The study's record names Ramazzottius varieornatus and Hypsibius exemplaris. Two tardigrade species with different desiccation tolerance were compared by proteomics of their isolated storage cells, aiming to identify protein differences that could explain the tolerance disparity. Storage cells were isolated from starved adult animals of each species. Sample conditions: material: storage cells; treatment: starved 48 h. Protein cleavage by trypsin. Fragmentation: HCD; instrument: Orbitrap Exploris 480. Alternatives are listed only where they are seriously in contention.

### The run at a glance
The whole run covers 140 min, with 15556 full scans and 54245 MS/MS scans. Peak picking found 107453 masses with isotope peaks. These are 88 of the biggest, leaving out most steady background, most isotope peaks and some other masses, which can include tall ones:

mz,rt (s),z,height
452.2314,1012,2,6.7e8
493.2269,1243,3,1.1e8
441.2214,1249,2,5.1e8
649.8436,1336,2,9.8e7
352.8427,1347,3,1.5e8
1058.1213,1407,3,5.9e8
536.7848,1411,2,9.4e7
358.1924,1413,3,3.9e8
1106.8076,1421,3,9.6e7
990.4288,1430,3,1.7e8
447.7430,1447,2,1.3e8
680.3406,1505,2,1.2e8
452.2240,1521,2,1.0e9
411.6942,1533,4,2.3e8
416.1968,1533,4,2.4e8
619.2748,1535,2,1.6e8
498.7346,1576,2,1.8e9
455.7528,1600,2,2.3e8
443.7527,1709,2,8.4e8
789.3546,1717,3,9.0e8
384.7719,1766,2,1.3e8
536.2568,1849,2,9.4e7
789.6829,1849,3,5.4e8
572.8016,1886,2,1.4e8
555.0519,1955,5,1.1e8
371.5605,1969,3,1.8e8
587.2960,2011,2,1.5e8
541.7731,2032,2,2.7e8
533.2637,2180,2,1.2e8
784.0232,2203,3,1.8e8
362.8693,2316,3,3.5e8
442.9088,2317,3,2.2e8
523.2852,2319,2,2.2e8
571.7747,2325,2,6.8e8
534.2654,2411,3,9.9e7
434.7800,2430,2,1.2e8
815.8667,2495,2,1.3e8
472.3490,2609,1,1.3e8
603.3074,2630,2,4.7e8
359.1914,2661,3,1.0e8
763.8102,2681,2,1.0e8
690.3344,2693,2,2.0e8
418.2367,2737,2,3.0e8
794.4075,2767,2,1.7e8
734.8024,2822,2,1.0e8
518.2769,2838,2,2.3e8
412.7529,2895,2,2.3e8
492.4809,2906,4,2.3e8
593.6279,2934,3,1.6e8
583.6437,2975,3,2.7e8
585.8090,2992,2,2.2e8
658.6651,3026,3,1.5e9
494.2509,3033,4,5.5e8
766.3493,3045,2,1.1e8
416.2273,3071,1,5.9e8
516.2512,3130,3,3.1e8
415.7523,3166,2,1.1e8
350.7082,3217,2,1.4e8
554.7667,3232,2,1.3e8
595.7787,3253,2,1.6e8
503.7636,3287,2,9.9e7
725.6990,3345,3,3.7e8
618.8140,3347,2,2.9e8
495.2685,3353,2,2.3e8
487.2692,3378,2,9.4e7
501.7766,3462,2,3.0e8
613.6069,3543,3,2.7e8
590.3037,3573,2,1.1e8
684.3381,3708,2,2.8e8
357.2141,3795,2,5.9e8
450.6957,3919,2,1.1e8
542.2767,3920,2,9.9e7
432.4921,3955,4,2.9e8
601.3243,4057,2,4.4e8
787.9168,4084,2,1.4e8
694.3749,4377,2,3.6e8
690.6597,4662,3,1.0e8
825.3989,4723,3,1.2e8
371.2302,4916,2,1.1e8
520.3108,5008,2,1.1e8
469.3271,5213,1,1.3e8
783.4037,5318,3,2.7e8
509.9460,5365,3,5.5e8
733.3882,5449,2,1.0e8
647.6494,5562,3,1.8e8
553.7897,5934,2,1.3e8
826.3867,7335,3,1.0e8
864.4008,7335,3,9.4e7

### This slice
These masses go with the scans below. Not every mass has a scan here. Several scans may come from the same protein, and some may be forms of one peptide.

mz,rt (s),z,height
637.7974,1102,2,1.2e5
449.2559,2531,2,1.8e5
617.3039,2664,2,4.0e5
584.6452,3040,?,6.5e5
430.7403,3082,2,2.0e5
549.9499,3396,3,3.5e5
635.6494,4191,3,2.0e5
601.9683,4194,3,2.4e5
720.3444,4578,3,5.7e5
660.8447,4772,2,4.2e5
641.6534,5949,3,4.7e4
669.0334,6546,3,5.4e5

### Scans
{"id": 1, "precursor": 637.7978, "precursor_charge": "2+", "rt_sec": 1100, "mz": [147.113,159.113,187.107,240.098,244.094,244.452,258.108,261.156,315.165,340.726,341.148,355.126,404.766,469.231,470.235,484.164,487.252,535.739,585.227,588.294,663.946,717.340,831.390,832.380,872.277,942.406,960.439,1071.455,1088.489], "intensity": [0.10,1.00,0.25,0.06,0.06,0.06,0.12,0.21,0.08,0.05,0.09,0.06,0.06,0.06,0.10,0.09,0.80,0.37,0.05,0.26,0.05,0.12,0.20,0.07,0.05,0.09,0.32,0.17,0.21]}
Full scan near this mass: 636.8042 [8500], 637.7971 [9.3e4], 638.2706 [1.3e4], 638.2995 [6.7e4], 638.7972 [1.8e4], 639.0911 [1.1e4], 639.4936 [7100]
Explained peaks: 147.113: y1; 261.156: y2; 487.252: y4; 588.294: y5; 717.340: y6; 831.390: y7; 960.439: y8; 1088.489: y9; 187.107: b2; 315.165: b3; 469.231: y4-H2O; 942.406: y8-H2O; 1071.455: y9-NH3; 535.739: y9-H2O(2+); 159.113: a2; 240.098: internal QE-H2O; 244.094: internal EN; 258.108: internal QE; 341.148: internal PEN
First choice: SVQENETPENK - 0.99
Source protein: Thioredoxin domain-containing protein (RvY_09030-1, A0A1D1V7Z9)

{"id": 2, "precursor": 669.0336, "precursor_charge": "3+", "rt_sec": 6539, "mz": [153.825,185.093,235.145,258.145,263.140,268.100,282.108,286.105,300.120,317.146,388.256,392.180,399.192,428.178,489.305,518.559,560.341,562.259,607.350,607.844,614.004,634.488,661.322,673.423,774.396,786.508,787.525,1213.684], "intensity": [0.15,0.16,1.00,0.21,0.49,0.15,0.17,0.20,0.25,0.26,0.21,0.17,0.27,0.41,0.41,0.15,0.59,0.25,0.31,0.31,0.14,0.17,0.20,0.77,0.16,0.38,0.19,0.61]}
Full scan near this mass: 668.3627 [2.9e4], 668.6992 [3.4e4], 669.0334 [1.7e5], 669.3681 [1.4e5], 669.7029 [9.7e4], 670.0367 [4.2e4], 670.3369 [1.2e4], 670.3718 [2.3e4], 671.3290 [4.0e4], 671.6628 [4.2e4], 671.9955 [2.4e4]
Explained peaks: 388.256: y3; 489.305: y4; 560.341: y5; 673.423: y6; 786.508: y7; 1213.684: y11; 607.350: y11(2+); 263.140: b2; 258.145: y2-NH3; 661.322: b6-H2O; 774.396: b7-H2O; 235.145: a2; 185.093: internal PS; 282.108: internal PSD-H2O; 300.120: internal PSD; 392.180: internal YID; 428.178: internal PSDQ
First choice: VYIDSTLPSDQLLATLQK - 0.90
Source protein: Copper transport protein ATOX1 (RvY_11127-1, A0A1D1VHI7)

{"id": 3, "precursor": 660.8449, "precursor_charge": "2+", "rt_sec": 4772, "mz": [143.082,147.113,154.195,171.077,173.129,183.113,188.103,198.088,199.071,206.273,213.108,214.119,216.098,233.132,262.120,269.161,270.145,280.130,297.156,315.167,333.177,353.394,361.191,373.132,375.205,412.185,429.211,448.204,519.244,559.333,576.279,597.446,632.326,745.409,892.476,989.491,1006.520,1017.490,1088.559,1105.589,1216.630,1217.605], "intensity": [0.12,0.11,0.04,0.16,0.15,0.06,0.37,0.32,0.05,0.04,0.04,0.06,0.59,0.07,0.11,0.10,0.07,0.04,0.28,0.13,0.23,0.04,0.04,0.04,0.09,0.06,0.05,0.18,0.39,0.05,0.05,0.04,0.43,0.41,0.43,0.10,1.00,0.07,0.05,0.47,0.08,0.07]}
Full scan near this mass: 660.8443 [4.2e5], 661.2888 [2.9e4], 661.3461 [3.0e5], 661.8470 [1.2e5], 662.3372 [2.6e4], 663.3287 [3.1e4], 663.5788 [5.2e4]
Explained peaks: 147.113: y1; 333.177: y3; 448.204: y4; 519.244: y5; 632.326: y6; 745.409: y7; 892.476: y8; 1006.520: y9; 1105.589: y10; 216.098: b2; 315.167: b3; 429.211: b4; 576.279: b5; 989.491: y9-NH3; 1088.559: y10-NH3; 198.088: b2-H2O; 199.071: b2-NH3; 297.156: b3-H2O; 412.185: b4-NH3; 188.103: a2; 214.119: internal VN; 262.120: internal NF; 375.205: internal NFL
First choice: NTVNFLLADGEK - 0.99
Source protein: Thioredoxin domain-containing protein (RvY_09030-1, A0A1D1V7Z9)

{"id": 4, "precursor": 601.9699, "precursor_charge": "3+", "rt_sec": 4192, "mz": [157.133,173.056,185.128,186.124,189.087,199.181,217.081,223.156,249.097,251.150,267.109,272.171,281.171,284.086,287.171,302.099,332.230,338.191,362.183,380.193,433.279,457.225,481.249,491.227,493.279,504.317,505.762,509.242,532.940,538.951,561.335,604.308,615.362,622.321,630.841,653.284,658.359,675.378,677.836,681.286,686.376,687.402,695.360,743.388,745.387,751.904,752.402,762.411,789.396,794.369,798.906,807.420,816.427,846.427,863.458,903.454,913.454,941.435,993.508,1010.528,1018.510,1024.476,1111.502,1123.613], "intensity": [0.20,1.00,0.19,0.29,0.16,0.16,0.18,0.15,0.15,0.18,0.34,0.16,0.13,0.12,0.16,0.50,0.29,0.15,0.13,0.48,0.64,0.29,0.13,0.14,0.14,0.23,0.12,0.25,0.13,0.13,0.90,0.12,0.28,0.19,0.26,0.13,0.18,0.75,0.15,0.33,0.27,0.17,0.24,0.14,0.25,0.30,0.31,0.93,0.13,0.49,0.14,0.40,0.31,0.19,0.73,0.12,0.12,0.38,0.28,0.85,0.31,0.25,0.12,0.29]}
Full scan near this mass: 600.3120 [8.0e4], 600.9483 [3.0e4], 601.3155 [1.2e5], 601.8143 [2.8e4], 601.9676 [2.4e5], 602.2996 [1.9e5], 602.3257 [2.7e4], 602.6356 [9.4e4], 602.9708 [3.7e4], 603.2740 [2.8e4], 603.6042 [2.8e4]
Explained peaks: 332.230: y3; 433.279: y4; 504.317: y5; 561.335: y6; 281.171: y6(2+); 675.378: y7; 338.191: y7(2+); 762.411: y8; 863.458: y9; 1010.528: y10; 505.762: y10(2+); 1123.613: y11; 630.841: y12(2+); 695.360: y13(2+); 751.904: y14(2+); 816.427: y15(2+); 173.056: b2; 302.099: b3; 681.286: b6; 794.369: b7; 941.435: b8; 658.359: y7-NH3; 745.387: y8-NH3; 846.427: y9-NH3; 993.508: y10-NH3; 622.321: y12-NH3(2+); 743.388: y14-NH3(2+); 807.420: y15-H2O(2+); 284.086: b3-H2O; 1024.476: b9-H2O; 1111.502: b10-H2O; 186.124: internal GK; 189.087: internal TS; 223.156: internal HI-CO; 249.097: internal EH-H2O; 251.150: internal HI; 267.109: internal EH; 287.171: internal TGK; 362.183: internal LEH-H2O; 380.193: internal LEH; 493.279: internal LEHI; 752.402: y14(2+) iso1
First choice: GDELEHIFTSNGATGKK - 0.99
Source protein: SAHS6 (RvY_02421-1, A0A1D1UJP0)

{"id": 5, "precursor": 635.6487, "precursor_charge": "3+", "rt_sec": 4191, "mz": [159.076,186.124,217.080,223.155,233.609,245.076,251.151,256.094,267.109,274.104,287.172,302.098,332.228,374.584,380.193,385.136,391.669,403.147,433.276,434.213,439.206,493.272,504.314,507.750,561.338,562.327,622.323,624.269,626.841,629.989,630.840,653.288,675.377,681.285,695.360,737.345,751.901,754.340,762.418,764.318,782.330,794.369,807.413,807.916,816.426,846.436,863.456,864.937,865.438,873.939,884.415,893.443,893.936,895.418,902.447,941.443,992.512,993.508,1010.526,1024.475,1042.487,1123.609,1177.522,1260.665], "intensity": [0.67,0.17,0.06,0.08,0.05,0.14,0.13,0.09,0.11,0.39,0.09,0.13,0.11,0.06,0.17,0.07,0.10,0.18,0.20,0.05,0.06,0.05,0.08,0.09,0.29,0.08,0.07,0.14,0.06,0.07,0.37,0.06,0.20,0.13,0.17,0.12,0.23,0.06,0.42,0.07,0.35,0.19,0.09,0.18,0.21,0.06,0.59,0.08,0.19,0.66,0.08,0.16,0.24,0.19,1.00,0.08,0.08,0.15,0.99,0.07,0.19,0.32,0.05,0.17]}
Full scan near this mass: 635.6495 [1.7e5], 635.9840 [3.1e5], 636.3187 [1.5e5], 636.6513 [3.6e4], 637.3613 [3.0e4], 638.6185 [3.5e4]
Relative to scan 4, the neutral mass is about 101.04 Da heavier. Recurring here: that scan's y8, y9, y10, y11, y12(2+), y13(2+), y14(2+) and y15(2+). Shifted by that mass: that scan's b6 to 782.330 (b7 here), b7 to 895.418 (b8 here), b8 to 1042.487 (b9 here).
Explained peaks: 332.228: y3; 433.276: y4; 504.314: y5; 561.338: y6; 675.377: y7; 762.418: y8; 863.456: y9; 1010.526: y10; 1123.609: y11; 1260.665: y12; 630.840: y12(2+); 695.360: y13(2+); 751.901: y14(2+); 816.426: y15(2+); 873.939: y16(2+); 902.447: y17(2+); 159.076: b2; 274.104: b3; 403.147: b4; 782.330: b7; 391.669: b7(2+); 895.418: b8; 1042.487: b9; 846.436: y9-NH3; 992.512: y10-H2O; 993.508: y10-NH3; 622.323: y12-NH3(2+); 807.413: y15-H2O(2+); 807.916: y15-NH3(2+); 864.937: y16-H2O(2+); 893.443: y17-H2O(2+); 893.936: y17-NH3(2+); 256.094: b3-H2O; 385.136: b4-H2O; 764.318: b7-H2O; 439.206: b8-H2O(2+); 1024.475: b9-H2O; 754.340: a7; 186.124: internal GK; 217.080: internal DE-CO; 223.155: internal HI-CO; 245.076: internal DE; 251.151: internal HI; 267.109: internal EH; 287.172: internal TGK; 302.098: internal GDE; 380.193: internal LEH
First choice: TGDELEHIFTSNGATGKK - 0.99
Source protein: SAHS6 (RvY_02421-1, A0A1D1UJP0)

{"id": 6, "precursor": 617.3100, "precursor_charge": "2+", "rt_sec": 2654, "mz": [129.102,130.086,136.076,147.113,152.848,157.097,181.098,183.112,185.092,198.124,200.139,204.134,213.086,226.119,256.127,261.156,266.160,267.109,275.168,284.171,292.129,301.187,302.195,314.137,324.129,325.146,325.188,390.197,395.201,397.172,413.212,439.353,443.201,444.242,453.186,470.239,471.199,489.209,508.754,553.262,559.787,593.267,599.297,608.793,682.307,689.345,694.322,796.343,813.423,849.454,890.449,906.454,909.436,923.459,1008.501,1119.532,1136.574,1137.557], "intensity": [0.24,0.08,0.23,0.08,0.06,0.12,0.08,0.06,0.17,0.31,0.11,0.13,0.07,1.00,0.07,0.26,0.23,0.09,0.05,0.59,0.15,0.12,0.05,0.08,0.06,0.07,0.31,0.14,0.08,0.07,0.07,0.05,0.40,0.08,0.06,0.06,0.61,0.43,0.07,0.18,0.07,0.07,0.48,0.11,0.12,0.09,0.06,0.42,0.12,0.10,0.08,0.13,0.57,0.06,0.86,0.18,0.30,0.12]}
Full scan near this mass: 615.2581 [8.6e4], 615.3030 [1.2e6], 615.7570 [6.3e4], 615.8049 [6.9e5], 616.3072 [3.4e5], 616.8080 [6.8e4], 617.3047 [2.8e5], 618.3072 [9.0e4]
Explained peaks: 147.113: y1; 204.134: y2; 261.156: y3; 390.197: y4; 553.262: y5; 682.307: y6; 796.343: y7; 909.436: y8; 1008.501: y9; 1136.574: y10; 226.119: b2; 325.188: b3; 129.102: y1-H2O; 130.086: y1-NH3; 1119.532: y10-NH3; 559.787: y10-H2O(2+); 198.124: a2; 608.793: p-NH3(2+); 136.076: imm Y
First choice: PQVINEYEGGK - 0.99
Source protein: HTH cro/C1-type domain-containing protein (RvY_13593-1, A0A1D1VQJ8)

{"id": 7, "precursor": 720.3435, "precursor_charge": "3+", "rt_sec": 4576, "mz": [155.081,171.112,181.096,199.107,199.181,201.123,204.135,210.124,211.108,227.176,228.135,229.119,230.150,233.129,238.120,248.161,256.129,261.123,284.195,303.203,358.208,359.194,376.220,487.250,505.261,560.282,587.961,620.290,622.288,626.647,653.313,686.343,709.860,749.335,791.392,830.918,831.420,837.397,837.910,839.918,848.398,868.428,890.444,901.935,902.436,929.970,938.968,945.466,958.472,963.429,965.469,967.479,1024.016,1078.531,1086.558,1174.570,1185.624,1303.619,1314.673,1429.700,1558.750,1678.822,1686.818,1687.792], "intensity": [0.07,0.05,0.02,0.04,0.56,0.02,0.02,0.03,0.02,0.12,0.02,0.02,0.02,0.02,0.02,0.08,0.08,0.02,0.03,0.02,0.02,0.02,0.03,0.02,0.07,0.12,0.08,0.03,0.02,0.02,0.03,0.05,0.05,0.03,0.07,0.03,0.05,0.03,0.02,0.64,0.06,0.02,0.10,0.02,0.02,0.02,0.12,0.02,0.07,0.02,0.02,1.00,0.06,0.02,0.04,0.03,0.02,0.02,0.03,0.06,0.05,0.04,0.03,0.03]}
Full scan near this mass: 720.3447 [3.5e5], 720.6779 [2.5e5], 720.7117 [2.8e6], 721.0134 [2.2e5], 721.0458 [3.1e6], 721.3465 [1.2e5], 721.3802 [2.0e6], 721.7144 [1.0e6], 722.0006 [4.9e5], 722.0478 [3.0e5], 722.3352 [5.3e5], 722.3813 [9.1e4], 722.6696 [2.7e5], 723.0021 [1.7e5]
Explained peaks: 204.135: y2; 303.203: y3; 622.288: y6; 965.469: y9; 1078.531: y10; 837.397: y15(2+); 901.935: y16(2+); 229.119: b2; 211.108: b2-H2O; 653.313: b11-H2O(2+); 201.123: a2; 902.436: y16(2+) iso1
First choice: LDQETEDLHIETIGM(+15.99)DVGK - 0.80
Source protein: HTH cro/C1-type domain-containing protein (RvY_13593-1, A0A1D1VQJ8), if the peptide is right
Likely interfering peptide: LIGPTPYLSRVDVEDEQTK, charge 3, m/z 720.71; its peaks: 227.176: b2; 248.161: y2; 284.195: b3; 376.220: y3; 505.261: y4; 620.290: y5; 749.335: y6; 848.398: y7; 963.429: y8; 1678.822: y14

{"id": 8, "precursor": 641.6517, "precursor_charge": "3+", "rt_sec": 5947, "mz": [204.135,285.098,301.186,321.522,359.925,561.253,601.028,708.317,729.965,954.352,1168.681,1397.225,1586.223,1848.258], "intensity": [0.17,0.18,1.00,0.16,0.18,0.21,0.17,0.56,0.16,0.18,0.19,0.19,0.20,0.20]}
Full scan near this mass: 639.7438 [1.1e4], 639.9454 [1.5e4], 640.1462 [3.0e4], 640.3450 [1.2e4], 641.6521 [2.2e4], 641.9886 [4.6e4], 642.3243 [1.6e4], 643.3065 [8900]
Explained peaks: 204.135: y2; 301.186: y3; 285.098: b2; 561.253: b4; 708.317: b5
First choice: HM(+15.99)YLFPNFNDITIPGK - 0.90
Source protein: Thioredoxin domain-containing protein (RvY_09030-1, A0A1D1V7Z9)

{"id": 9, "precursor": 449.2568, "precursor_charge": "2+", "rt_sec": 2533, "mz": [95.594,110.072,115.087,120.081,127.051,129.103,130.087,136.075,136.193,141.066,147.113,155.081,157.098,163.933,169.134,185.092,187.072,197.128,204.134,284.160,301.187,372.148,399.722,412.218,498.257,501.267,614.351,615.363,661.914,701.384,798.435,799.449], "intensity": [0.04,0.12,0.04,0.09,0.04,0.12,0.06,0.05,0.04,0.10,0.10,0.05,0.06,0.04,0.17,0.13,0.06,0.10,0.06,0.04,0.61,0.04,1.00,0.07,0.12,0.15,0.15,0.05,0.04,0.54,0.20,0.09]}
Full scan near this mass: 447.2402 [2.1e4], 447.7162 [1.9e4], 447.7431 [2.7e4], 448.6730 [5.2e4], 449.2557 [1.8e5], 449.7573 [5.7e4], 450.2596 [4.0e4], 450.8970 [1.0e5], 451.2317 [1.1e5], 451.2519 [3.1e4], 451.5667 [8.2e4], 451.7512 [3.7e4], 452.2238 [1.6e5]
Explained peaks: 147.113: y1; 204.134: y2; 301.187: y3; 501.267: y5; 614.351: y6; 701.384: y7; 798.435: y8; 399.722: y8(2+); 197.128: b2; 284.160: b3; 129.103: y1-H2O; 130.087: y1-NH3; 412.218: y4-H2O; 169.134: a2; 155.081: internal PG; 157.098: internal PS-CO; 185.092: internal PS; 498.257: internal PSLAE
First choice: VPSLAEPGK - 0.99
Source protein: Glutathione S-transferase omega (RvY_06283-1, A0A1D1V3I2)

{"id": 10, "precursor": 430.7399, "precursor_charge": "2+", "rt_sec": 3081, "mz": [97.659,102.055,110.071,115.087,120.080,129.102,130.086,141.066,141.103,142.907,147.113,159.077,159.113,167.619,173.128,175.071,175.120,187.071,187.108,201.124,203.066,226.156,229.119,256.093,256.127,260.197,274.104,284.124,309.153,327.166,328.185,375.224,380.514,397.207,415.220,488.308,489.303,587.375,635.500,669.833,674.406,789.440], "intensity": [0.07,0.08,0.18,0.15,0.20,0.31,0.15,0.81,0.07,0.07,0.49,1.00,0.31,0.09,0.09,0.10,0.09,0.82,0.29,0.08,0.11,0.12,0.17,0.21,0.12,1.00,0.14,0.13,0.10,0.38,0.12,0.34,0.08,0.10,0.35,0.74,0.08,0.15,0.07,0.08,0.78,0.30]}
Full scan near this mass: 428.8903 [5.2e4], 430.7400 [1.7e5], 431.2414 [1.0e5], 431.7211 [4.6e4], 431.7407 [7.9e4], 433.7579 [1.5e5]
Explained peaks: 147.113: y1; 260.197: y2; 375.224: y3; 488.308: y4; 587.375: y5; 674.406: y6; 789.440: y7; 187.071: b2; 274.104: b3; 129.102: y1-H2O; 130.086: y1-NH3; 256.093: b3-H2O; 159.077: a2; 159.113: internal SV-CO; 175.071: internal DS-CO; 187.108: internal SV; 201.124: internal ID-CO; 203.066: internal DS; 229.119: internal ID; 328.185: internal VID; 415.220: internal DSVI
First choice: ADSVIDIK - 0.99
Source protein: Thioredoxin domain-containing protein (RvY_09030-1, A0A1D1V7Z9)

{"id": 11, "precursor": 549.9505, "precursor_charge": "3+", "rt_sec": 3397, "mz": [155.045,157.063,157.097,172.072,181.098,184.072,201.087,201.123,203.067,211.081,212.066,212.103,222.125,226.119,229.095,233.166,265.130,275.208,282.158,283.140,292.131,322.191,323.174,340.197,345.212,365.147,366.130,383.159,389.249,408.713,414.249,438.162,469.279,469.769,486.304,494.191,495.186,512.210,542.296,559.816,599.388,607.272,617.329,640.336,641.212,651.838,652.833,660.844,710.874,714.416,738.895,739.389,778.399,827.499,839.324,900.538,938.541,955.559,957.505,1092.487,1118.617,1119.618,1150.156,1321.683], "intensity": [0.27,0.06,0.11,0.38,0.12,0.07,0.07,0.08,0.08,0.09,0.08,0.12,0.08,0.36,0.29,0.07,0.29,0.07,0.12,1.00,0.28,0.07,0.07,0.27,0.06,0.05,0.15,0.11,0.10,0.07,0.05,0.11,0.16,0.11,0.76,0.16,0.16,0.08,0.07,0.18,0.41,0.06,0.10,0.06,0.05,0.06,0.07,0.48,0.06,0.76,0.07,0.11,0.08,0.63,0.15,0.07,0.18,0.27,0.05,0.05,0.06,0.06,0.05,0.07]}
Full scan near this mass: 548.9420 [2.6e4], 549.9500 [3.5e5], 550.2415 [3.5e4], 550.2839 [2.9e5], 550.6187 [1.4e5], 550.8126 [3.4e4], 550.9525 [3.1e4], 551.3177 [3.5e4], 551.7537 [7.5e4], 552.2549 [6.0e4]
Explained peaks: 275.208: y2; 389.249: y3; 486.304: y4; 599.388: y5; 714.416: y6; 827.499: y7; 414.249: y7(2+); 955.559: y8; 1118.617: y9; 559.816: y9(2+); 617.329: y10(2+); 660.844: y11(2+); 738.895: y13(2+); 172.072: b2; 229.095: b3; 469.279: y4-NH3; 938.541: y8-NH3; 469.769: y8-NH3(2+); 651.838: y11-H2O(2+); 155.045: b2-NH3; 211.081: b3-H2O; 212.066: b3-NH3; 512.210: b6-H2O; 157.097: internal GV; 203.067: internal SD; 212.103: internal PN; 292.131: internal YQ; 340.197: internal PNK; 366.130: internal SDY; 494.191: internal SDYQ; 1119.618: y9 iso1
First choice: GNGVSDYQIDLPNKK - 0.99
Source protein: Copper transport protein ATOX1 (RvY_11127-1, A0A1D1VHI7)

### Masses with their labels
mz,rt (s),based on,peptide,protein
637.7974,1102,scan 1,SVQENETPENK,Thioredoxin domain-containing protein (A0A1D1V7Z9)
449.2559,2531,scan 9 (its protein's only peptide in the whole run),VPSLAEPGK,Glutathione S-transferase omega (A0A1D1V3I2) (rests on one peptide)
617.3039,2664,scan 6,PQVINEYEGGK,HTH cro/C1-type domain-containing protein (A0A1D1VQJ8)
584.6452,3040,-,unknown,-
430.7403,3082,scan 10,ADSVIDIK,Thioredoxin domain-containing protein (A0A1D1V7Z9)
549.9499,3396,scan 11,GNGVSDYQIDLPNKK,Copper transport protein ATOX1 (A0A1D1VHI7)
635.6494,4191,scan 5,TGDELEHIFTSNGATGKK,SAHS6 (A0A1D1UJP0)
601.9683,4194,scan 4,GDELEHIFTSNGATGKK,SAHS6 (A0A1D1UJP0)
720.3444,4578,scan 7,LDQETEDLHIETIGM(+15.99)DVGK (uncertain),"HTH cro/C1-type domain-containing protein (A0A1D1VQJ8), if the peptide is right"
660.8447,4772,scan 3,NTVNFLLADGEK,Thioredoxin domain-containing protein (A0A1D1V7Z9)
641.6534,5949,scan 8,HM(+15.99)YLFPNFNDITIPGK,Thioredoxin domain-containing protein (A0A1D1V7Z9)
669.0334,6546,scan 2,VYIDSTLPSDQLLATLQK,Copper transport protein ATOX1 (A0A1D1VHI7)

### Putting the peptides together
- Scans 1, 3, 8 and 10: 4 peptides of Thioredoxin domain-containing protein (RvY_09030-1, A0A1D1V7Z9). These scans cover residues 29-36, 150-160, 296-307 and 332-347 of its 435 residues.
- Scans 2 and 11: 2 peptides of Copper transport protein ATOX1 (RvY_11127-1, A0A1D1VHI7). These scans cover residues 30-62 of its 74 residues.
- Scans 4 and 5: 2 peptides of SAHS6 (RvY_02421-1, A0A1D1UJP0). These scans cover residues 146-163 of its 172 residues.